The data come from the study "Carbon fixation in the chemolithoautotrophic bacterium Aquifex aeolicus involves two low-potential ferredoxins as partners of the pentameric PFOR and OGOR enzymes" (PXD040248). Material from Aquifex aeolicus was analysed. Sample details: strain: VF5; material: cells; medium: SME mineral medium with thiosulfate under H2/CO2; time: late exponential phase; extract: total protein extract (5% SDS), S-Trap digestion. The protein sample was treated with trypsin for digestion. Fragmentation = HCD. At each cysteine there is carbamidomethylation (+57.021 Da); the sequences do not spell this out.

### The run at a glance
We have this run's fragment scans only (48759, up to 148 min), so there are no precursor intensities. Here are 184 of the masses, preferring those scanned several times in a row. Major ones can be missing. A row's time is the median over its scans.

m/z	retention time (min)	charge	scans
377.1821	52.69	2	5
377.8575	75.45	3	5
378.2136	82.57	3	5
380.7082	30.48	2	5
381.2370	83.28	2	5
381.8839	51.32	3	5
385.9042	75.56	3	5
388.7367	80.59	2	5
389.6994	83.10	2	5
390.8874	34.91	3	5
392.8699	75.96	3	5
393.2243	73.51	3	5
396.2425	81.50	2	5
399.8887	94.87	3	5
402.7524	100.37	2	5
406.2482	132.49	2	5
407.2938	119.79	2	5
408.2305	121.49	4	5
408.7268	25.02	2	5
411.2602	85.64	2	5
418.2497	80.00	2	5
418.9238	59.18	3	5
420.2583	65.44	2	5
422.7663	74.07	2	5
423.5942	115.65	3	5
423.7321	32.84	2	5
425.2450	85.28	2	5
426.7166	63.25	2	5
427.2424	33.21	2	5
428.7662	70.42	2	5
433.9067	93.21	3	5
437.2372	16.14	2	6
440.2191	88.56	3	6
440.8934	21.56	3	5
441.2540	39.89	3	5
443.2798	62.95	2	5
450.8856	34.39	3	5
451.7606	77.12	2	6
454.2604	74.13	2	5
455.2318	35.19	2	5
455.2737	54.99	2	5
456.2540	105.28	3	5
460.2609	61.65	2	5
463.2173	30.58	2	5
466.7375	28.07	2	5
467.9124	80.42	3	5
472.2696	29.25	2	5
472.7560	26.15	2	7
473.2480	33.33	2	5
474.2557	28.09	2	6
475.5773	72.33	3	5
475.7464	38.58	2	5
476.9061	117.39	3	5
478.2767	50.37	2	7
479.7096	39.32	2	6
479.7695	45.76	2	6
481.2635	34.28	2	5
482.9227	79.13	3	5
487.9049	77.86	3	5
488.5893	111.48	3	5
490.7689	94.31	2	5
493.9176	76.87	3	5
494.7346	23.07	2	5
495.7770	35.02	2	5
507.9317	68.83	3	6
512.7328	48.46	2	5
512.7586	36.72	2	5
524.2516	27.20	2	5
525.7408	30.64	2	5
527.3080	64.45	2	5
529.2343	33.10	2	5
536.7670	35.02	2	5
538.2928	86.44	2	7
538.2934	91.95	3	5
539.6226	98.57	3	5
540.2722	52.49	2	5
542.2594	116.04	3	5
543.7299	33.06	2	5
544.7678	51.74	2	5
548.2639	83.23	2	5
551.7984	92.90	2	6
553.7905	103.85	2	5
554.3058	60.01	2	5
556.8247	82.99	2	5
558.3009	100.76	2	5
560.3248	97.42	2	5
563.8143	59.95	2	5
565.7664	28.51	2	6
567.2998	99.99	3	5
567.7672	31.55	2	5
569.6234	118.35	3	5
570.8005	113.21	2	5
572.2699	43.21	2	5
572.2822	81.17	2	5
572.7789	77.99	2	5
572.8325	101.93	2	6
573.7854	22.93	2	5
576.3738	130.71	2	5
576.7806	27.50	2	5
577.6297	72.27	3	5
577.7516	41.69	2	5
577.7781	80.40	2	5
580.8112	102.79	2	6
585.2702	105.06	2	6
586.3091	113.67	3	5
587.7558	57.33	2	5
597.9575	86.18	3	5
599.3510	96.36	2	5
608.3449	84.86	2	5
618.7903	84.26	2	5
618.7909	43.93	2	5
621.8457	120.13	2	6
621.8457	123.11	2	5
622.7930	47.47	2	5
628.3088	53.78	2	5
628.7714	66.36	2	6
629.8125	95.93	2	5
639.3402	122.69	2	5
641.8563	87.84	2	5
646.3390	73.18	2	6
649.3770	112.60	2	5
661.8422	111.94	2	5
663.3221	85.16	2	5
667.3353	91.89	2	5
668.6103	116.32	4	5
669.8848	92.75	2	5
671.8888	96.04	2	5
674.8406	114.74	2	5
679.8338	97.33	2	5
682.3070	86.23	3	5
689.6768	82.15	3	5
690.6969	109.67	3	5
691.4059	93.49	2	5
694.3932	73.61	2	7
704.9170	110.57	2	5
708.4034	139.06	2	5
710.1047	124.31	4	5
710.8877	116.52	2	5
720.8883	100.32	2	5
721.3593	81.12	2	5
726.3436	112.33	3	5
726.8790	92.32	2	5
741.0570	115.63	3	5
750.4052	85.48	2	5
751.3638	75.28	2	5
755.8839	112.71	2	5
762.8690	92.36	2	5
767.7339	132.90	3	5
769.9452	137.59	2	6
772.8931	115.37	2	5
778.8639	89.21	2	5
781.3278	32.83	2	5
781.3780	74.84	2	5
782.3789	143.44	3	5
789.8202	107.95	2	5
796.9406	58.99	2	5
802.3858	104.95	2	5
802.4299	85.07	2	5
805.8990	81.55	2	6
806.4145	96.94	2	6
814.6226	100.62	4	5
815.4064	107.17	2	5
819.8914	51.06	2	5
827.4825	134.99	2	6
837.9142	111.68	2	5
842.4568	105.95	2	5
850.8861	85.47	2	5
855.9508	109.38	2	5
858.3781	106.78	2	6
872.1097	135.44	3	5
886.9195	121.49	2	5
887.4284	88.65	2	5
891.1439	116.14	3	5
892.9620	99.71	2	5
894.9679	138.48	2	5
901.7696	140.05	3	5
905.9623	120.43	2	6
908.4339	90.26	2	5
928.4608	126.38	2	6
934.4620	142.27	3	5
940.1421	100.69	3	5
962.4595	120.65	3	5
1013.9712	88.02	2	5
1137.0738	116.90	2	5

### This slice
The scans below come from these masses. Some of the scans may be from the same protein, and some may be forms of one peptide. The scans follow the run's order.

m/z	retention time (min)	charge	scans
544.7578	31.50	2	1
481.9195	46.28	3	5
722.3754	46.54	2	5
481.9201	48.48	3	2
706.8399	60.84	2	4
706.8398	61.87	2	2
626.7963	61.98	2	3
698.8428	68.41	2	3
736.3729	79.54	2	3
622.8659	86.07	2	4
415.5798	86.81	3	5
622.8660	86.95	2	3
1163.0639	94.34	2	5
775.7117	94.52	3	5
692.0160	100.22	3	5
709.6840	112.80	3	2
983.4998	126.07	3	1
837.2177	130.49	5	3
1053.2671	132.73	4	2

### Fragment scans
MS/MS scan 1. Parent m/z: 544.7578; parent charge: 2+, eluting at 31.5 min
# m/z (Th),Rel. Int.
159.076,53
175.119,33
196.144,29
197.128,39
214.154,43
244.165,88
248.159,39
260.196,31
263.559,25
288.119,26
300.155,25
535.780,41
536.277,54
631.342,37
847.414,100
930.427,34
Annotation: 159.076 [b2] | 244.165 [y2] | 288.119 [b3] | 300.155 [int(EGI)] | 930.427 [y8]
Call: SAEEEEGIPK (uncertain, 45%); or none of these (uncertain, 55%)
From: Pyruvate carboxylase c-terminal domain (pycA, O67484), if the peptide is right

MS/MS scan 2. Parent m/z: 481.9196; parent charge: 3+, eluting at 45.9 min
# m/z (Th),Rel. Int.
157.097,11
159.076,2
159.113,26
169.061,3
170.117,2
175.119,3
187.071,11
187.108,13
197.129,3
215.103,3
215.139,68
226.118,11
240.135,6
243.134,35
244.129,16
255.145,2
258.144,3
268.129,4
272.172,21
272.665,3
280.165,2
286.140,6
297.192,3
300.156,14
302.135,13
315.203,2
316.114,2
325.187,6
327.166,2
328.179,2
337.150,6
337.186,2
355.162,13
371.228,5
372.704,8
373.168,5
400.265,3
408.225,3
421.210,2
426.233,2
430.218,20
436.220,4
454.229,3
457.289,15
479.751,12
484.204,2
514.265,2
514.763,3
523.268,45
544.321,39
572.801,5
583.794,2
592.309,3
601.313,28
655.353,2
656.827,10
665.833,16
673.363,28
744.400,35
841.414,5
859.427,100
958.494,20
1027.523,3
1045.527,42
Annotation: 157.097 [int(GV)] | 159.076 [int(EG-CO)] | 159.113 [int(VS-CO)] | 169.061 [int(EG-H2O)] | 175.119 [y1] | 187.071 [int(EG)] | 187.108 [int(VS)] | 215.103 [int(VD)] | 215.139 [a2] | 226.118 [int(GVS-H2O)] | 243.134 [b2] | 244.129 [int(GVS)] | 255.145 [y2-NH3] | 268.129 [int(EGV-H2O)] | 272.172 [y2] | 272.665 [y5++] | 286.140 [int(EGV)] | 300.156 [b3] | 302.135 [int(SVD)] | 316.114 [int(DAE)] | 328.179 [y6-H2O++] | 337.186 [y6++] | 372.704 [y7++] | 400.265 [y3] | 421.210 [y8-H2O++] | 430.218 [y8++] | 457.289 [y4] | 479.751 [y9++] | 514.265 [y10-H2O++] | 523.268 [y10++] | 544.321 [y5] | 572.801 [y11++] | 592.309 [y12-H2O++] | 601.313 [y12++] | 655.353 [y6-H2O] | 656.827 [y13-H2O++] | 665.833 [y13++] | 673.363 [y6] | 744.400 [y7] | 841.414 [y8-H2O] | 859.427 [y8] | 958.494 [y9] | 1027.523 [y10-H2O] | 1045.527 [y10]
Call: IEGVSVDAESGKPR (secure, 99%)
From: Pyruvate carboxylase c-terminal domain (pycA, O67484)

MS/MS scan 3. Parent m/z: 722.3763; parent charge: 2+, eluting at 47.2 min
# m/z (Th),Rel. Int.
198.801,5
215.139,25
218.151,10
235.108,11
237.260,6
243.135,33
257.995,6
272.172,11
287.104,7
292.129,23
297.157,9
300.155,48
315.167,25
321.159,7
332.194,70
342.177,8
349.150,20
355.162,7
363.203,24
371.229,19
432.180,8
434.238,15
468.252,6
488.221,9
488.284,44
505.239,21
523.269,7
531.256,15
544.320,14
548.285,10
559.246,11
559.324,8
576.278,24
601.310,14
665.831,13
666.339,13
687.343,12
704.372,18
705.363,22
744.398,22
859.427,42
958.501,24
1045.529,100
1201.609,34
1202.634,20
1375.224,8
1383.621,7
Same neutral mass as scan 2, in a different charge state. Shared peaks include scan 2's y5, y7, y8, y9, y10, y10++, y12++ and y13++.
Annotation: 215.139 [a2] | 243.135 [b2] | 272.172 [y2] | 300.155 [b3] | 468.252 [b5-H2O] | 523.269 [y10++] | 544.320 [y5] | 601.310 [y12++] | 665.831 [y13++] | 666.339 [y13++ isotope] | 744.398 [y7] | 859.427 [y8] | 958.501 [y9] | 1045.529 [y10] | 1201.609 [y12]
Call: IEGVSVDAESGKPR (secure, 99%)
From: Pyruvate carboxylase c-terminal domain (pycA, O67484)

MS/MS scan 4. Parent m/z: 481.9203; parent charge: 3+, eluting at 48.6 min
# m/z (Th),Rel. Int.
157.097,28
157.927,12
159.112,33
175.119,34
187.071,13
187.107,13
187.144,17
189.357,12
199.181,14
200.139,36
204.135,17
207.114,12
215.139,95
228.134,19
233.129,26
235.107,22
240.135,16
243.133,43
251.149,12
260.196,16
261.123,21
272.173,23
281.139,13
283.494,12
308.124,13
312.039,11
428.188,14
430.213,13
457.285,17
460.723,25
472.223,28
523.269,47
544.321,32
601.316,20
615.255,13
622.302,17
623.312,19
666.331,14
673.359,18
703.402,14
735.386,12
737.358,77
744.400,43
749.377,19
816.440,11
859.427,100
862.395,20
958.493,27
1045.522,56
Same neutral mass as scan 3, at another charge. Recurring here: scan 3's y2, y5, y7, y8, y9, y10, y10++ and y12++.
Annotation: 157.097 [int(GV)] | 159.112 [int(VS-CO)] | 175.119 [y1] | 187.071 [int(EG)] | 187.107 [int(VS)] | 215.139 [a2] | 243.133 [b2] | 272.173 [y2] | 430.213 [y8++] | 457.285 [y4] | 523.269 [y10++] | 544.321 [y5] | 601.316 [y12++] | 673.359 [y6] | 744.400 [y7] | 859.427 [y8] | 958.493 [y9] | 1045.522 [y10]
Call: IEGVSVDAESGKPR (secure, 99%)
From: Pyruvate carboxylase c-terminal domain (pycA, O67484)

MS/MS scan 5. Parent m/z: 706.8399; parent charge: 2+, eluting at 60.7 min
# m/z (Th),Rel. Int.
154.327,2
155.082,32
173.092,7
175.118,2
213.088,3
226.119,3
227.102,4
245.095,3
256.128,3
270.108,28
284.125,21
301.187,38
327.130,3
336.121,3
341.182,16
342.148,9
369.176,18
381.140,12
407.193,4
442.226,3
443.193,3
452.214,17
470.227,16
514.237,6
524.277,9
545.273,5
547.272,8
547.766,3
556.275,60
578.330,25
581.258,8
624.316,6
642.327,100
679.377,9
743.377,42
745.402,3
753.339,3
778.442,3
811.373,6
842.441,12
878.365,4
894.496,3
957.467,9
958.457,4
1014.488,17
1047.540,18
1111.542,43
Annotation: 155.082 [b2-H2O] | 173.092 [b2] | 227.102 [int(EP)] | 245.095 [int(PM[Oxidation])] | 270.108 [int(PGD)] | 284.125 [b3-H2O] | 301.187 [y3] | 342.148 [int(PPM[Oxidation])] | 369.176 [int(PGDV)] | 443.193 [int(TPPM[Oxidation])] | 470.227 [int(PGDVT)] | 524.277 [y11-CH4SO++] | 545.273 [y5] | 547.272 [y11-H2O++] | 547.766 [y11-NH3++] | 556.275 [y11++] | 578.330 [y6-CH4SO] | 642.327 [y6] | 679.377 [y7-CH4SO] | 743.377 [y7] | 753.339 [b8-H2O] | 778.442 [y8-CH4SO] | 842.441 [y8] | 957.467 [y9] | 1014.488 [y10] | 1047.540 [y11-CH4SO] | 1111.542 [y11]
Call: ATEPGDVTPPM[Oxidation]PGK (secure, 99%)
From: Pyruvate carboxylase c-terminal domain (pycA, O67484)

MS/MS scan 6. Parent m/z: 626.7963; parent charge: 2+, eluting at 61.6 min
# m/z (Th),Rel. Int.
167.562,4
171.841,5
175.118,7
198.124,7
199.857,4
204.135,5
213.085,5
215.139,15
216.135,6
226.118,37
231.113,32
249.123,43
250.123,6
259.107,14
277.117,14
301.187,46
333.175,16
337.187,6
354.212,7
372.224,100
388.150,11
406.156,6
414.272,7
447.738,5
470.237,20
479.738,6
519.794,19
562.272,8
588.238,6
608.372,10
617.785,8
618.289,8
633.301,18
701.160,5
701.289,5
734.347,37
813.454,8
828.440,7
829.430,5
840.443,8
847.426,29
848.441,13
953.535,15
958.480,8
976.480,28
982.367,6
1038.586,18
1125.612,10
Annotation: 249.123 [a2] | 259.107 [b2-H2O] | 277.117 [b2] | 333.175 [y3] | 388.150 [b3-H2O] | 406.156 [b3] | 470.237 [y4] | 479.738 [y8-H2O++] | 562.272 [y9++] | 617.785 [prec-H2O++] | 618.289 [prec-NH3++] | 633.301 [y5] | 734.347 [y6] | 829.430 [y7-H2O] | 847.426 [y7] | 958.480 [y8-H2O] | 976.480 [y8]
Call: EFELTYHGEK (secure, 99%)
From: Pyruvate carboxylase c-terminal domain (pycA, O67484)

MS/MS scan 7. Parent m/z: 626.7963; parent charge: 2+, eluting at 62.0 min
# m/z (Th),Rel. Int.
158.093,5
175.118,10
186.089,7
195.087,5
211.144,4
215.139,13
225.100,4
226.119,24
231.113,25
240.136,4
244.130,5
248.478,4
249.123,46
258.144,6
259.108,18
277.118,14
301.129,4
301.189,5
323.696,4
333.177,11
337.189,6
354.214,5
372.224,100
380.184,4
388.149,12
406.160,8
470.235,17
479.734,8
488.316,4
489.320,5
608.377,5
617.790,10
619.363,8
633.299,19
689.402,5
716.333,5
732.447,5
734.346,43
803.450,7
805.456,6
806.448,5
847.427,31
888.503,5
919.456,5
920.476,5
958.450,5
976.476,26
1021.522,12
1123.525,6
Same precursor as scan 6 and at about the same time. The peaks in common include that scan's b2, b3, y3, y4, y5, y6, y7 and y8.
Annotation: 195.087 [int(HG)] | 215.139 [int(LT)] | 249.123 [a2] | 258.144 [y2-H2O] | 259.108 [b2-H2O] | 277.118 [b2] | 301.129 [int(YH)] | 333.177 [y3] | 388.149 [b3-H2O] | 406.160 [b3] | 470.235 [y4] | 479.734 [y8-H2O++] | 617.790 [prec-H2O++] | 633.299 [y5] | 716.333 [y6-H2O] | 734.346 [y6] | 847.427 [y7] | 976.476 [y8]
Call: EFELTYHGEK (secure, 99%)
From: Pyruvate carboxylase c-terminal domain (pycA, O67484)

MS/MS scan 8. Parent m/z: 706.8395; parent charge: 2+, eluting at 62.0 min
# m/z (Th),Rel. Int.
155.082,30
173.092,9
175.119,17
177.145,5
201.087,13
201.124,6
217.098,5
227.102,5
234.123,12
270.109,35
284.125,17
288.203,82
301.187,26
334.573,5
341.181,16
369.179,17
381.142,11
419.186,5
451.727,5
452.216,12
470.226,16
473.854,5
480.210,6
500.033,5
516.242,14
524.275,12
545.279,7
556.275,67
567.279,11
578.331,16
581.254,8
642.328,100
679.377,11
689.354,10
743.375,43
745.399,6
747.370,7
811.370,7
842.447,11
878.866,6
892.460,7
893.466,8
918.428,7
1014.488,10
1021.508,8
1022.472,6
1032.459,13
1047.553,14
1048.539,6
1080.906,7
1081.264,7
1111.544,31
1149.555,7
The same precursor as scan 5. The peaks in common include that scan's y3, y5, y6, y7, y8, y10, y11 and y11++.
Annotation: 155.082 [b2-H2O] | 173.092 [b2] | 201.124 [int(VT)] | 227.102 [int(EP)] | 270.109 [int(PGD)] | 284.125 [b3-H2O] | 301.187 [y3] | 369.179 [int(PGDV)] | 470.226 [int(PGDVT)] | 524.275 [y11-CH4SO++] | 545.279 [y5] | 556.275 [y11++] | 567.279 [int(PGDVTP)] | 578.331 [y6-CH4SO] | 642.328 [y6] | 679.377 [y7-CH4SO] | 743.375 [y7] | 842.447 [y8] | 893.466 [y9-CH4SO] | 1014.488 [y10] | 1047.553 [y11-CH4SO] | 1111.544 [y11]
Call: ATEPGDVTPPM[Oxidation]PGK (secure, 99%)
From: Pyruvate carboxylase c-terminal domain (pycA, O67484)

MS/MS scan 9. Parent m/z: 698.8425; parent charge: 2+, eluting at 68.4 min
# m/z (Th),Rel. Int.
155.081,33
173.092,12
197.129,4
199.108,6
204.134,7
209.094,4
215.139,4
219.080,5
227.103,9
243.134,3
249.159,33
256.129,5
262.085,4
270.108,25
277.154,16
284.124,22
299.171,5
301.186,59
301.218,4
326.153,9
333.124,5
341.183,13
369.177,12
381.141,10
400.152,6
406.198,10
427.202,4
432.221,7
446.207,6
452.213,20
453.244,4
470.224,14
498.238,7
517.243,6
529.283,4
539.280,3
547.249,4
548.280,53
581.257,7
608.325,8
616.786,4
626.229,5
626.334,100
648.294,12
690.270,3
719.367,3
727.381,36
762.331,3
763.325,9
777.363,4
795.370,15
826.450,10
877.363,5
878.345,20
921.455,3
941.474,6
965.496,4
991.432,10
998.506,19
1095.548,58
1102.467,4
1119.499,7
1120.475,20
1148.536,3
Compared with scan 8, this peptide measures about 15.99 Da lighter. Recurring here: that scan's b2 and y3. Moved by the same mass: scan 8's y5 to 529.283, y6 to 626.334, y7 to 727.381, y8 to 826.450, y10 to 998.506.
Annotation: 155.081 [b2-H2O] | 173.092 [b2] | 199.108 [int(TP)] | 204.134 [y2] | 209.094 [int(EP-H2O)] | 227.103 [int(EP)] | 270.108 [int(PGD)] | 284.124 [b3-H2O] | 301.186 [y3] | 326.153 [int(PPM)] | 369.177 [int(PGDV)] | 427.202 [int(TPPM)] | 470.224 [int(PGDVT)] | 529.283 [y5] | 539.280 [y11-H2O++] | 548.280 [y11++] | 626.334 [y6] | 727.381 [y7] | 826.450 [y8] | 941.474 [y9] | 998.506 [y10] | 1095.548 [y11]
Call: ATEPGDVTPPMPGK (secure, 99%)
From: Pyruvate carboxylase c-terminal domain (pycA, O67484)

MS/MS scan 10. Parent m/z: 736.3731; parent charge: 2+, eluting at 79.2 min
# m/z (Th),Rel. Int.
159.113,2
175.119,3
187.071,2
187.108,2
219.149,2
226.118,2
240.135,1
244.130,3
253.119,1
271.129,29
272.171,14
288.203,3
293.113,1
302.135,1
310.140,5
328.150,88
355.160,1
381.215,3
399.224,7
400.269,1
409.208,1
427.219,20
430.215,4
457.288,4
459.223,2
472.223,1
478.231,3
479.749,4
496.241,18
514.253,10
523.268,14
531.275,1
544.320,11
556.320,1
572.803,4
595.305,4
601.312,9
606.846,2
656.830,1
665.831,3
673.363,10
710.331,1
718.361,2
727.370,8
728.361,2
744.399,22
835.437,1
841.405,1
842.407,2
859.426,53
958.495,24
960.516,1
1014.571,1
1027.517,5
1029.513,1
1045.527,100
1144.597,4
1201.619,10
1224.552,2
Against scan 4, this peptide measures about 27.99 Da heavier. Recurring here: that scan's y6, y7, y8, y8++, y9, y10, y10++ and y12++. Moved by the same mass: that scan's b2 to 271.129.
Annotation: 159.113 [int(VS-CO)] | 175.119 [y1] | 187.071 [int(EG)] | 187.108 [int(VS)] | 226.118 [int(GVS-H2O)] | 244.130 [int(GVS)] | 253.119 [b2-H2O] | 271.129 [b2] | 272.171 [y2] | 302.135 [int(SVD)] | 310.140 [b3-H2O] | 328.150 [b3] | 399.224 [a4] | 400.269 [y3] | 409.208 [b4-H2O] | 427.219 [b4] | 430.215 [y8++] | 457.288 [y4] | 479.749 [y9++] | 496.241 [b5-H2O] | 514.253 [b5] | 523.268 [y10++] | 544.320 [y5] | 572.803 [y11++] | 595.305 [b6-H2O] | 601.312 [y12++] | 656.830 [y13-H2O++] | 665.831 [y13++] | 673.363 [y6] | 710.331 [b7-H2O] | 727.370 [prec-H2O++] | 744.399 [y7] | 842.407 [y8-NH3] | 859.426 [y8] | 958.495 [y9] | 1027.517 [y10-H2O] | 1045.527 [y10] | 1144.597 [y11] | 1201.619 [y12]
Call: [Formyl]-IEGVSVDAESGKPR (probable, 90%)
From: Pyruvate carboxylase c-terminal domain (pycA, O67484)

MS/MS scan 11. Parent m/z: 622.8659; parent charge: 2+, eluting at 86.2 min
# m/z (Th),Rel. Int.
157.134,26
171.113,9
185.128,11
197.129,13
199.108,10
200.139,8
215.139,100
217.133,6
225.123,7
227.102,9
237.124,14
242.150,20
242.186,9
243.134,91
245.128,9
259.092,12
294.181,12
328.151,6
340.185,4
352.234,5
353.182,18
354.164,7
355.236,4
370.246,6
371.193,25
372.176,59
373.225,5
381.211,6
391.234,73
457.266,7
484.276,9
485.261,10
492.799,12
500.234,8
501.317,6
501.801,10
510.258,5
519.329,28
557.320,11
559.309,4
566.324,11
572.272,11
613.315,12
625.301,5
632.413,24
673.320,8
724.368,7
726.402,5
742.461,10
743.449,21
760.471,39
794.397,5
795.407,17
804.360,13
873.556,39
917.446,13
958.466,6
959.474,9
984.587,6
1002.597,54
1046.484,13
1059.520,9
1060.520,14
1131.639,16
Annotation: 215.139 [a2] | 217.133 [int(PF-CO)] | 225.123 [b2-H2O] | 242.150 [int(IQ)] | 242.186 [int(LK)] | 243.134 [b2] | 245.128 [int(PF)] | 259.092 [int(EE)] | 294.181 [y2] | 353.182 [int(EIQ-H2O)] | 354.164 [b3-H2O] | 355.236 [int(IQL)] | 370.246 [int(QLK)] | 371.193 [int(EIQ)] | 372.176 [b3] | 373.225 [y3-H2O] | 391.234 [y3] | 457.266 [a4] | 484.276 [int(EIQL)] | 485.261 [b4] | 492.799 [y8-H2O++] | 500.234 [int(EEIQ)] | 501.317 [y4-H2O] | 501.801 [y8++] | 519.329 [y4] | 557.320 [y9-H2O++] | 566.324 [y9++] | 613.315 [b5] | 632.413 [y5] | 726.402 [b6] | 743.449 [y6-NH3] | 760.471 [y6] | 873.556 [y7] | 984.587 [y8-H2O] | 1002.597 [y8] | 1131.639 [y9]
Call: LEEIQLKPFK (secure, 99%)
From: Pyruvate carboxylase c-terminal domain (pycA, O67484)

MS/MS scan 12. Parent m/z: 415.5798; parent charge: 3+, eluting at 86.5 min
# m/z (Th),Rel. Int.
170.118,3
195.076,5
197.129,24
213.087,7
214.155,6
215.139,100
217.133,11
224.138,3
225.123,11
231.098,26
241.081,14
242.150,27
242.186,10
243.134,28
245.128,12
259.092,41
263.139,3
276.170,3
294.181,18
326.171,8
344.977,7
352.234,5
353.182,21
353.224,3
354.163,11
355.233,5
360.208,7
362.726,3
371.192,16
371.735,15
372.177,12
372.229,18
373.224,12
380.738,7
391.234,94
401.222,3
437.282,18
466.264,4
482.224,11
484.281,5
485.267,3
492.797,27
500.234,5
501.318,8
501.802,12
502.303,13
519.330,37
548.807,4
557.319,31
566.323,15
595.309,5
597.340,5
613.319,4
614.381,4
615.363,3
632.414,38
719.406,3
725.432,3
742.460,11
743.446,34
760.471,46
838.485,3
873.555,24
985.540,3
Same neutral mass as scan 11, at another charge and at about the same time. Recurring here: scan 11's y2, y3, y4, y5, y6, y7, y8++ and y9++.
Annotation: 214.155 [int(IQ-CO)] | 215.139 [a2] | 217.133 [int(PF-CO)] | 225.123 [b2-H2O] | 231.098 [int(EE-CO)] | 241.081 [int(EE-H2O)] | 242.150 [int(IQ)] | 242.186 [int(LK)] | 243.134 [b2] | 245.128 [int(PF)] | 259.092 [int(EE)] | 276.170 [y2-H2O] | 294.181 [y2] | 353.182 [int(EIQ-H2O)] | 354.163 [b3-H2O] | 355.233 [int(IQL)] | 371.192 [int(EIQ)] | 372.177 [b3] | 372.229 [y6-NH3++] | 373.224 [y3-H2O] | 380.738 [y6++] | 391.234 [y3] | 437.282 [y7++] | 492.797 [y8-H2O++] | 500.234 [int(EEIQ)] | 501.318 [y4-H2O] | 501.802 [y8++] | 502.303 [y4-NH3] | 519.330 [y4] | 557.319 [y9-H2O++] | 566.323 [y9++] | 595.309 [b5-H2O] | 613.319 [b5] | 632.414 [y5] | 743.446 [y6-NH3] | 760.471 [y6] | 873.555 [y7]
Call: LEEIQLKPFK (secure, 99%)
From: Pyruvate carboxylase c-terminal domain (pycA, O67484)

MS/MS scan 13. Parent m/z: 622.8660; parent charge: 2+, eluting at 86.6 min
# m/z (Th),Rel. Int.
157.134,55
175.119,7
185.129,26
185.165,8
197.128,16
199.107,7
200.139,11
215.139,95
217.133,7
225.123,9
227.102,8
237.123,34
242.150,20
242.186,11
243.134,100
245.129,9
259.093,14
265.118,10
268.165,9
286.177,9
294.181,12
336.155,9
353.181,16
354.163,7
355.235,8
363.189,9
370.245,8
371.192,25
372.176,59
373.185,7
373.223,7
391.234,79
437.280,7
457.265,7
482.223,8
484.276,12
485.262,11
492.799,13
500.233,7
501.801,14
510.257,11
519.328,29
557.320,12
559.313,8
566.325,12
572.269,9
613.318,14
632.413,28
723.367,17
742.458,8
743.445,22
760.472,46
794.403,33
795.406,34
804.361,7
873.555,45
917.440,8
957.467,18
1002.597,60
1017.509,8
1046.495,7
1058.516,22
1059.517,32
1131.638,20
The same neutral mass as scan 12, at another charge and at about the same time. The peaks in common include scan 12's y3, y4, y5, y6, y7, y7++, y8++ and y9++.
Annotation: 215.139 [a2] | 217.133 [int(PF-CO)] | 225.123 [b2-H2O] | 242.150 [int(IQ)] | 242.186 [int(LK)] | 243.134 [b2] | 245.129 [int(PF)] | 259.093 [int(EE)] | 294.181 [y2] | 353.181 [int(EIQ-H2O)] | 354.163 [b3-H2O] | 355.235 [int(IQL)] | 370.245 [int(QLK)] | 371.192 [int(EIQ)] | 372.176 [b3] | 373.223 [y3-H2O] | 391.234 [y3] | 437.280 [y7++] | 457.265 [a4] | 484.276 [int(EIQL)] | 485.262 [b4] | 492.799 [y8-H2O++] | 500.233 [int(EEIQ)] | 501.801 [y8++] | 519.328 [y4] | 557.320 [y9-H2O++] | 566.325 [y9++] | 613.318 [b5] | 632.413 [y5] | 743.445 [y6-NH3] | 760.472 [y6] | 873.555 [y7] | 1002.597 [y8] | 1131.638 [y9]
Call: LEEIQLKPFK (secure, 99%)
From: Pyruvate carboxylase c-terminal domain (pycA, O67484)
Probably mixed in: AITYAVNFSEK (2+), giving 185.129 [b2] | 286.177 [b3] | 363.189 [y3] | 510.257 [y4] | 723.367 [y6] | 794.403 [y7] | 957.467 [y8] | 1058.516 [y9]

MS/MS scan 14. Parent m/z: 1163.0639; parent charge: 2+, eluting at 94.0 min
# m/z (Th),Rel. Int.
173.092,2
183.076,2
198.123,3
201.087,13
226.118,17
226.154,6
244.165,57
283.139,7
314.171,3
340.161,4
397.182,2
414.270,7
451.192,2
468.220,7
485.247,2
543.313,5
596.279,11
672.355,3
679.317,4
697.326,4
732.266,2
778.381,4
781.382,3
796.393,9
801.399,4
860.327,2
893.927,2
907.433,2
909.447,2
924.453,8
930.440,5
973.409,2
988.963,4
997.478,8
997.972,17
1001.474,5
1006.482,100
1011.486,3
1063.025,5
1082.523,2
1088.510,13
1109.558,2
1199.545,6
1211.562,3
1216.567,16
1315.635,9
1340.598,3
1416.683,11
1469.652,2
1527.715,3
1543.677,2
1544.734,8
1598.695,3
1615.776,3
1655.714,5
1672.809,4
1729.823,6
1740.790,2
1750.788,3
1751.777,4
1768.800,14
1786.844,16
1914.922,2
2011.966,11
Annotation: 173.092 [a2] | 183.076 [b2-H2O] | 198.123 [int(PQ-CO)] | 201.087 [b2] | 226.118 [int(PQ)] | 226.154 [y2-H2O] | 244.165 [y2] | 283.139 [int(PQG)] | 314.171 [b3] | 340.161 [int(PQGG)] | 397.182 [int(PQGGG)] | 414.270 [y4] | 468.220 [int(PQGGGA)] | 543.313 [y5] | 672.355 [y6] | 781.382 [b9] | 801.399 [y7] | 893.927 [y18++] | 909.447 [b10] | 930.440 [y8] | 997.478 [y20-H2O++] | 997.972 [y20-NH3++] | 1001.474 [y9] | 1006.482 [y20++] | 1063.025 [y21++] | 1088.510 [y10] | 1109.558 [b12] | 1199.545 [y11-NH3] | 1216.567 [y11] | 1315.635 [y12] | 1416.683 [y13] | 1527.715 [y14-NH3] | 1544.734 [y14] | 1615.776 [y15] | 1672.809 [y16] | 1729.823 [y17] | 1786.844 [y18] | 2011.966 [y20]
Call: EAIPQGGGAQTVQSAEEEEGIPK (secure, 99%)
From: Pyruvate carboxylase c-terminal domain (pycA, O67484)

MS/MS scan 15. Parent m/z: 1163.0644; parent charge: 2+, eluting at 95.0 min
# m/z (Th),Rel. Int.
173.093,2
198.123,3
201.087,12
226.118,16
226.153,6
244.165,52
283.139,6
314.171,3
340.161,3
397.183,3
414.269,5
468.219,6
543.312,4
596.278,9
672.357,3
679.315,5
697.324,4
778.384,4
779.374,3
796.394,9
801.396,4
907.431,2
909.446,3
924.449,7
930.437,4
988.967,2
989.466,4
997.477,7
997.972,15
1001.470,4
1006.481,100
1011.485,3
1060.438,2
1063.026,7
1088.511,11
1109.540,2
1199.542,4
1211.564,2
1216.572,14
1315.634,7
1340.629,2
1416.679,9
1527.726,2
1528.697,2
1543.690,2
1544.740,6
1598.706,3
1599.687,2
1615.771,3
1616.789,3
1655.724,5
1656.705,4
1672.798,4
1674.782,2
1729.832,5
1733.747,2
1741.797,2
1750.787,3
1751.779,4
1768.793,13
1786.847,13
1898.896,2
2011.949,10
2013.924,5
Same precursor as scan 14. The peaks in common include that scan's y14, y15, y16, y17, y18, y20, y20++ and y21++.
Annotation: 173.093 [a2] | 198.123 [int(PQ-CO)] | 201.087 [b2] | 226.118 [int(PQ)] | 226.153 [y2-H2O] | 244.165 [y2] | 283.139 [int(PQG)] | 314.171 [b3] | 340.161 [int(PQGG)] | 397.183 [int(PQGGG)] | 414.269 [y4] | 468.219 [int(PQGGGA)] | 543.312 [y5] | 672.357 [y6] | 801.396 [y7] | 909.446 [b10] | 930.437 [y8] | 997.477 [y20-H2O++] | 997.972 [y20-NH3++] | 1001.470 [y9] | 1006.481 [y20++] | 1063.026 [y21++] | 1088.511 [y10] | 1109.540 [b12] | 1199.542 [y11-NH3] | 1216.572 [y11] | 1315.634 [y12] | 1416.679 [y13] | 1527.726 [y14-NH3] | 1544.740 [y14] | 1615.771 [y15] | 1672.798 [y16] | 1729.832 [y17] | 1786.847 [y18] | 2011.949 [y20]
Call: EAIPQGGGAQTVQSAEEEEGIPK (secure, 99%)
From: Pyruvate carboxylase c-terminal domain (pycA, O67484)

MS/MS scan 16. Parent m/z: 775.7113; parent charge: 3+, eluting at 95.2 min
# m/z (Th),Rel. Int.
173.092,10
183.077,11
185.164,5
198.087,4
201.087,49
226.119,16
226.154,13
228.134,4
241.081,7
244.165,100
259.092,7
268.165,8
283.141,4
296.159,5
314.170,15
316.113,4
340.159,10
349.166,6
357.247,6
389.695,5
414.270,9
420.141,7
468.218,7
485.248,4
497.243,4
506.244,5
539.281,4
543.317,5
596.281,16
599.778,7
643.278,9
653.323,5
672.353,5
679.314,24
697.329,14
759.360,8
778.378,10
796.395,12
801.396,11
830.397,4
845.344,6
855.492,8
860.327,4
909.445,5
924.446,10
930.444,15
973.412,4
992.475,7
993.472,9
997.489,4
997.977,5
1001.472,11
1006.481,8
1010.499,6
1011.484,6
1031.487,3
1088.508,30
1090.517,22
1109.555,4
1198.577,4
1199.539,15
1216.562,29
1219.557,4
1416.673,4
Same neutral mass as scan 14, in a different charge state. Shared peaks include scan 14's y6, y7, y8, y9, y10, y11, y13 and y20++.
Annotation: 173.092 [a2] | 183.077 [b2-H2O] | 201.087 [b2] | 226.119 [int(PQ)] | 226.154 [y2-H2O] | 228.134 [int(VQ)] | 241.081 [int(EE-H2O)] | 244.165 [y2] | 259.092 [int(EE)] | 268.165 [int(GIP)] | 283.141 [int(PQG)] | 296.159 [b3-H2O] | 314.170 [b3] | 316.113 [int(EEG)] | 340.159 [int(PQGG)] | 357.247 [y3] | 414.270 [y4] | 468.218 [int(PQGGGA)] | 539.281 [b5] | 543.317 [y5] | 599.778 [y11-H2O++] | 653.323 [b7] | 672.353 [y6] | 801.396 [y7] | 909.445 [b10] | 930.444 [y8] | 992.475 [b11-H2O] | 993.472 [b11-NH3] | 997.977 [y20-NH3++] | 1001.472 [y9] | 1006.481 [y20++] | 1010.499 [b11] | 1088.508 [y10] | 1109.555 [b12] | 1199.539 [y11-NH3] | 1216.562 [y11] | 1416.673 [y13]
Call: EAIPQGGGAQTVQSAEEEEGIPK (secure, 99%)
From: Pyruvate carboxylase c-terminal domain (pycA, O67484)

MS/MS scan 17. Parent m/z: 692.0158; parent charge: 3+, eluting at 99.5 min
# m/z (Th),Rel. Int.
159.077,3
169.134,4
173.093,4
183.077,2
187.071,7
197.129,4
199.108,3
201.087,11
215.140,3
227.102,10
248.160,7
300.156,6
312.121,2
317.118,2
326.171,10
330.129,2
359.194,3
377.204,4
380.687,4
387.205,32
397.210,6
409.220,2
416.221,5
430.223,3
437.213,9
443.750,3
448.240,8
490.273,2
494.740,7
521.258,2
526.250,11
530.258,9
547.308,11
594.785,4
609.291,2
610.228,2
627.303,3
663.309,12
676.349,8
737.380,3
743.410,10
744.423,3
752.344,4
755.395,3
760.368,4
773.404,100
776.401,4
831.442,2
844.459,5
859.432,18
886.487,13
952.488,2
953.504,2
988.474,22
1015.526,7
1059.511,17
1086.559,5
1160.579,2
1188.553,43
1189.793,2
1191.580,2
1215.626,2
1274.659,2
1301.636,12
Annotation: 159.077 [a2] | 169.134 [int(PV-CO)] | 173.093 [int(EA-CO)] | 183.077 [int(EA-H2O)] | 187.071 [b2] | 197.129 [int(PV)] | 199.108 [int(PE-CO)] | 201.087 [int(EA)] | 227.102 [int(PE)] | 248.160 [y2] | 300.156 [b3] | 312.121 [int(EAE-H2O)] | 326.171 [int(EPV)] | 330.129 [int(EAE)] | 359.194 [y3-H2O] | 377.204 [y3] | 380.687 [b7++] | 387.205 [y7++] | 397.210 [int(PVEA)] | 409.220 [a4] | 430.223 [b8++] | 437.213 [b4] | 443.750 [y8++] | 448.240 [y4] | 494.740 [b9++] | 521.258 [b10-H2O++] | 526.250 [int(PVEAE)] | 530.258 [b10++] | 547.308 [y5] | 594.785 [b11++] | 627.303 [int(PEVAET)] | 663.309 [b6] | 676.349 [y6] | 755.395 [y7-H2O] | 760.368 [b7] | 773.404 [y7] | 859.432 [b8] | 886.487 [y8] | 988.474 [b9] | 1015.526 [y9] | 1059.511 [b10] | 1086.559 [y10] | 1188.553 [b11] | 1301.636 [b12]
Call: GELHPEPVEAELPEVAETK (secure, 99%)
From: Pyruvate carboxylase c-terminal domain (pycA, O67484)

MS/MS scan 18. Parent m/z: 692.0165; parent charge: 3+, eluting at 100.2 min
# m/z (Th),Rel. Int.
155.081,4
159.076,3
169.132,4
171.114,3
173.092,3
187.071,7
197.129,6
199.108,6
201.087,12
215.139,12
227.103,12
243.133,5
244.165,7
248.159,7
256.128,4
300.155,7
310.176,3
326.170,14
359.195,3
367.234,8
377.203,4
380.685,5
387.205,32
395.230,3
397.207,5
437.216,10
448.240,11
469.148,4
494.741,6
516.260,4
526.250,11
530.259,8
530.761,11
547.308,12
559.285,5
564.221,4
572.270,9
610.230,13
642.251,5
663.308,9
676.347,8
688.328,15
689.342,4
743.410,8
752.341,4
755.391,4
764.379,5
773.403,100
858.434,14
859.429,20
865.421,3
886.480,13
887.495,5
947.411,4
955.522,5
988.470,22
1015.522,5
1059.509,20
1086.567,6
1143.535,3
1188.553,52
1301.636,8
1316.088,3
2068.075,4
The same precursor as scan 17. The peaks in common include scan 17's y4, y5, y6, y7, y7++, y8, y9 and y10.
Annotation: 159.076 [a2] | 169.132 [int(PV-CO)] | 171.114 [int(VA)] | 173.092 [int(EA-CO)] | 187.071 [b2] | 197.129 [int(PV)] | 199.108 [int(PE-CO)] | 201.087 [int(EA)] | 215.139 [int(EL-CO)] | 227.103 [int(PE)] | 243.133 [int(EL)] | 248.159 [y2] | 300.155 [b3] | 326.170 [int(EPV)] | 359.195 [y3-H2O] | 377.203 [y3] | 380.685 [b7++] | 387.205 [y7++] | 397.207 [int(PVEA)] | 437.216 [b4] | 448.240 [y4] | 494.741 [b9++] | 516.260 [b5-H2O] | 526.250 [int(PVEAE)] | 530.259 [b10++] | 530.761 [b10++ isotope] | 547.308 [y5] | 663.308 [b6] | 676.347 [y6] | 755.391 [y7-H2O] | 773.403 [y7] | 859.429 [b8] | 886.480 [y8] | 988.470 [b9] | 1015.522 [y9] | 1059.509 [b10] | 1086.567 [y10] | 1188.553 [b11] | 1301.636 [b12]
Call: GELHPEPVEAELPEVAETK (secure, 99%)
From: Pyruvate carboxylase c-terminal domain (pycA, O67484)

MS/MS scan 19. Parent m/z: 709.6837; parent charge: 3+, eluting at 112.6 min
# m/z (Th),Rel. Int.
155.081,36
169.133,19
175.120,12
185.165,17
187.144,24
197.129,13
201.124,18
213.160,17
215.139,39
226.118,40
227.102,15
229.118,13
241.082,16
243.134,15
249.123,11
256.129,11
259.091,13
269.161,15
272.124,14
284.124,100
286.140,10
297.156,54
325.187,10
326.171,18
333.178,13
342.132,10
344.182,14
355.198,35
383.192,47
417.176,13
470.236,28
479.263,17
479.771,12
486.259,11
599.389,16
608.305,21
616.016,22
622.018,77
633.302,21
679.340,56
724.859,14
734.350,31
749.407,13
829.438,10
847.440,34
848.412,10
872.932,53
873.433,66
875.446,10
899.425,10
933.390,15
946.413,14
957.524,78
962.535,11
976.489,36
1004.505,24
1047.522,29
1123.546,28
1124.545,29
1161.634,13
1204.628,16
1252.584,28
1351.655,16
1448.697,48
Against scan 6, this peptide measures about 874.45 Da heavier. Shared peaks include that scan's y3, y4, y5, y6, y7 and y8.
Annotation: 155.081 [b2] | 169.133 [int(VP-CO)] | 187.144 [int(LT-CO)] | 197.129 [int(VP)] | 201.124 [int(EV-CO)] | 215.139 [int(LT)] | 226.118 [int(PGA)] | 229.118 [int(EV)] | 243.134 [int(EL)] | 256.129 [a3] | 284.124 [b3] | 286.140 [int(GEV)] | 297.156 [int(PGAA)] | 325.187 [int(VPGA)] | 326.171 [int(EVP)] | 333.178 [y3] | 344.182 [int(ELT)] | 355.198 [a4] | 383.192 [b4] | 470.236 [y4] | 608.305 [b7] | 633.302 [y5] | 679.340 [b8] | 724.859 [y12++] | 734.350 [y6] | 847.440 [y7] | 872.932 [y16++] | 873.433 [y16++ isotope] | 976.489 [y8] | 1004.505 [b11] | 1123.546 [y9] | 1124.545 [y9 isotope] | 1252.584 [y10] | 1351.655 [y11] | 1448.697 [y12]
Call: PGEVPGAAPVEFELTYHGEK (secure, 99%)
From: Pyruvate carboxylase c-terminal domain (pycA, O67484)

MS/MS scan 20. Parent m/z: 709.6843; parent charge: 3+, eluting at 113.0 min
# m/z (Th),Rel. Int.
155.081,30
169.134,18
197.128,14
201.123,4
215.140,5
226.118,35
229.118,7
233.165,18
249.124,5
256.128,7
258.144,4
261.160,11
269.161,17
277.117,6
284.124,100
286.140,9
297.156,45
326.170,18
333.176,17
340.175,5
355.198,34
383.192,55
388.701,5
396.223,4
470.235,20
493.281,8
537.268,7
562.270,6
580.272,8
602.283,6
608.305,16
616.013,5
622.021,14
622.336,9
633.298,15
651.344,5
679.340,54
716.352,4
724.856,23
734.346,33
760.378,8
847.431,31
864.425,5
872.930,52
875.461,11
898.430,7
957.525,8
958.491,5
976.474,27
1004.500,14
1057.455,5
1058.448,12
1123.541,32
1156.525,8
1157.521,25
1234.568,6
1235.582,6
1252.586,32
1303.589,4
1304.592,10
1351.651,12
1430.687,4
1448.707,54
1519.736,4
The same precursor as scan 19 and at about the same time. Recurring here: that scan's y7, y8, y9, y10, y11, y12, y12++ and y16++.
Annotation: 155.081 [b2] | 169.134 [int(VP-CO)] | 197.128 [int(VP)] | 201.123 [int(EV-CO)] | 215.140 [int(LT)] | 226.118 [int(PGA)] | 229.118 [int(EV)] | 249.124 [int(EF-CO)] | 256.128 [a3] | 258.144 [y2-H2O] | 277.117 [int(EF)] | 284.124 [b3] | 286.140 [int(GEV)] | 297.156 [int(PGAA)] | 326.170 [int(EVP)] | 333.176 [y3] | 355.198 [a4] | 383.192 [b4] | 470.235 [y4] | 537.268 [b6] | 562.270 [y9++] | 602.283 [int(PVEFE)] | 608.305 [b7] | 633.298 [y5] | 651.344 [a8] | 679.340 [b8] | 724.856 [y12++] | 734.346 [y6] | 760.378 [y13++] | 847.431 [y7] | 872.930 [y16++] | 875.461 [b10] | 976.474 [y8] | 1004.500 [b11] | 1123.541 [y9] | 1234.568 [y10-H2O] | 1235.582 [y10-H2O isotope] | 1252.586 [y10] | 1351.651 [y11] | 1430.687 [y12-H2O] | 1448.707 [y12] | 1519.736 [y13]
Call: PGEVPGAAPVEFELTYHGEK (secure, 99%)
From: Pyruvate carboxylase c-terminal domain (pycA, O67484)

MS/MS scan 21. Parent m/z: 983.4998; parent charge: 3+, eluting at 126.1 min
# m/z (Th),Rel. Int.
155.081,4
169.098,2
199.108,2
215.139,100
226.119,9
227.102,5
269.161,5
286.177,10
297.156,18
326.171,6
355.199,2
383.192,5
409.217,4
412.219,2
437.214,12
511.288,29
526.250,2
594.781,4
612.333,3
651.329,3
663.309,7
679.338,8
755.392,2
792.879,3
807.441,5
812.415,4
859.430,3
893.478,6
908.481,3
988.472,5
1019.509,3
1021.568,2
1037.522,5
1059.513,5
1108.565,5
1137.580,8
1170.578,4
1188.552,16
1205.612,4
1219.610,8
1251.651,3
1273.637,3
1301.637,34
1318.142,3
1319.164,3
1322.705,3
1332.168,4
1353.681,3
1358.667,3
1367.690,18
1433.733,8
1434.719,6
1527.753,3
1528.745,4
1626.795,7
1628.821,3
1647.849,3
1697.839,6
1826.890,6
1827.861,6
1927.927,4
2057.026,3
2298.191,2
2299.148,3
Relative to scan 18, the neutral mass is about 874.45 Da heavier. The peaks in common include scan 18's b4, b6, b8, b9, b10, b11 and b12. Moved by the same mass: scan 18's y3 to 1251.651 (y13 here), y4 to 1322.705 (y14 here), y7 to 1647.849 (y17 here).
Annotation: 155.081 [int(PG)] | 169.098 [int(AP)] | 199.108 [int(PE-CO)] | 215.139 [y2] | 226.119 [int(PGA)] | 227.102 [int(PE)] | 286.177 [y3] | 297.156 [int(PGAA)] | 326.171 [int(EPV)] | 383.192 [int(PGEV)] | 409.217 [a4] | 412.219 [int(KPGE)] | 437.214 [b4] | 511.288 [y6] | 526.250 [int(PVEAE)] | 594.781 [b11++] | 651.329 [b12++] | 663.309 [b6] | 859.430 [b8] | 893.478 [y10] | 988.472 [b9] | 1019.509 [b19-H2O++] | 1021.568 [y11] | 1059.513 [b10] | 1188.552 [b11] | 1219.610 [b23++] | 1251.651 [y13] | 1273.637 [a12] | 1301.637 [b12] | 1322.705 [y14] | 1332.168 [b26++] | 1358.667 [b27-H2O++] | 1367.690 [b27++] | 1626.795 [b15] | 1647.849 [y17] | 1697.839 [b16] | 1826.890 [b17] | 1927.927 [b18]
Call: GELHPEPVEAELPEVAETKPGEVPGAAPV (secure, 99%)
From: Pyruvate carboxylase c-terminal domain (pycA, O67484)

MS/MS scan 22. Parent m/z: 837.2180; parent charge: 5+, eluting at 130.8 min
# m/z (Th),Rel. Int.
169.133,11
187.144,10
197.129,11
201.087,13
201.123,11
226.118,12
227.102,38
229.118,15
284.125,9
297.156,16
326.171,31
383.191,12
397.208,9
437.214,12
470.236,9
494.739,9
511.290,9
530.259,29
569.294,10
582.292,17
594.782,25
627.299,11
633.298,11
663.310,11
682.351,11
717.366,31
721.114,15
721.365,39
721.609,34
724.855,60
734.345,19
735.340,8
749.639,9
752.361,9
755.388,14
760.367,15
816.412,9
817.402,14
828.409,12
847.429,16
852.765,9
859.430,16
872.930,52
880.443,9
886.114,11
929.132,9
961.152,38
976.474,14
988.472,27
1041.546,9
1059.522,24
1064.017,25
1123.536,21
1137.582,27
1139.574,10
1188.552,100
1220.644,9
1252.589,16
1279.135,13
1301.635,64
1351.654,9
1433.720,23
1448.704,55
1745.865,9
Against scan 21, the neutral mass is about 1233.58 Da heavier. Recurring here: scan 21's b4, b6, b8, b9, b11, b11++ and b12. Moved by the same mass: that scan's y2 to 1448.704 (y12 here).
Annotation: 169.133 [int(PV-CO)] | 197.129 [int(PV)] | 201.087 [int(EA)] | 201.123 [int(VE-CO)] | 226.118 [int(PGA)] | 227.102 [int(PE)] | 229.118 [int(VE)] | 284.125 [int(PGE)] | 297.156 [int(PGAA)] | 326.171 [int(EPV)] | 383.191 [int(PGEV)] | 397.208 [int(PVEA)] | 437.214 [b4] | 470.236 [y4] | 494.739 [b9++] | 530.259 [b10++] | 582.292 [y16+++] | 594.782 [b11++] | 627.299 [int(PEVAET)] | 633.298 [y5] | 663.310 [b6] | 724.855 [y12++] | 734.345 [y6] | 760.367 [b7] | 847.429 [y7] | 852.765 [y24+++] | 859.430 [b8] | 872.930 [y16++] | 961.152 [y27+++] | 976.474 [y8] | 988.472 [b9] | 1064.017 [y20++] | 1123.536 [y9] | 1188.552 [b11] | 1252.589 [y10] | 1301.635 [b12] | 1351.654 [y11] | 1448.704 [y12]
Call: GELHPEPVEAELPEVAETKPGEVPGAAPVEFELTYHGEK (secure, 99%)
From: Pyruvate carboxylase c-terminal domain (pycA, O67484)

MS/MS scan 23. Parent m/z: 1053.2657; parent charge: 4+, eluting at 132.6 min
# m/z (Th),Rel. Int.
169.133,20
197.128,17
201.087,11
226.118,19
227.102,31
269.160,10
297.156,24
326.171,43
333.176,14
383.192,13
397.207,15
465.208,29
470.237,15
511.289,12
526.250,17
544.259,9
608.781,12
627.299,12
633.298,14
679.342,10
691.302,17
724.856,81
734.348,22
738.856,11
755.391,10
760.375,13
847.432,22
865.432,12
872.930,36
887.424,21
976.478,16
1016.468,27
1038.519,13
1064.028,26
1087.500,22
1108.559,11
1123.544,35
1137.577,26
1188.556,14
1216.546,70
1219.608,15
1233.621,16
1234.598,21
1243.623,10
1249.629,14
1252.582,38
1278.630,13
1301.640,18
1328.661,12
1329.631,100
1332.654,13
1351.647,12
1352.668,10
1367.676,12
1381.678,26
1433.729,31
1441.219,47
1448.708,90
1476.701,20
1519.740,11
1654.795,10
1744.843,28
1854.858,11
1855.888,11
Annotation: nothing assigned
Call: none found

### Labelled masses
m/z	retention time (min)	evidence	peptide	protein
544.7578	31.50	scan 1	SAEEEEGIPK (only a guess)	pycA, if the peptide is right
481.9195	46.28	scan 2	IEGVSVDAESGKPR	pycA
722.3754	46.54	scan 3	IEGVSVDAESGKPR	pycA
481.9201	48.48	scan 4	IEGVSVDAESGKPR	pycA
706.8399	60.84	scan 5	ATEPGDVTPPM[Oxidation]PGK	pycA
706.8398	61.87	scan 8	ATEPGDVTPPM[Oxidation]PGK	pycA
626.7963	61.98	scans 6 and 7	EFELTYHGEK	pycA
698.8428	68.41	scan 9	ATEPGDVTPPMPGK	pycA
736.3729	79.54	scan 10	[Formyl]-IEGVSVDAESGKPR	pycA
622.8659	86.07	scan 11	LEEIQLKPFK	pycA
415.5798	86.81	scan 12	LEEIQLKPFK	pycA
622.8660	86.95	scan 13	LEEIQLKPFK	pycA
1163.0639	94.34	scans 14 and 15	EAIPQGGGAQTVQSAEEEEGIPK	pycA
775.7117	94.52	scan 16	EAIPQGGGAQTVQSAEEEEGIPK	pycA
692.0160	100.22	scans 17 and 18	GELHPEPVEAELPEVAETK	pycA
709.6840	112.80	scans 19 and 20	PGEVPGAAPVEFELTYHGEK	pycA
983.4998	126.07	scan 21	GELHPEPVEAELPEVAETKPGEVPGAAPV	pycA
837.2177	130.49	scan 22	GELHPEPVEAELPEVAETKPGEVPGAAPVEFELTYHGEK	pycA
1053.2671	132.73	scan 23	unassigned	-

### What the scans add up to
- Scans 2, 3, 4, 5, 6, 7, 8, 9, 10, 11, 12, 13, 14, 15, 16, 17, 18, 19, 20, 21 and 22: 9 peptides of Pyruvate carboxylase c-terminal domain (pycA, O67484). These scans cover residues 475-513, 518-531 and 541-587 of its 655 residues. Scan 1 may belong here too.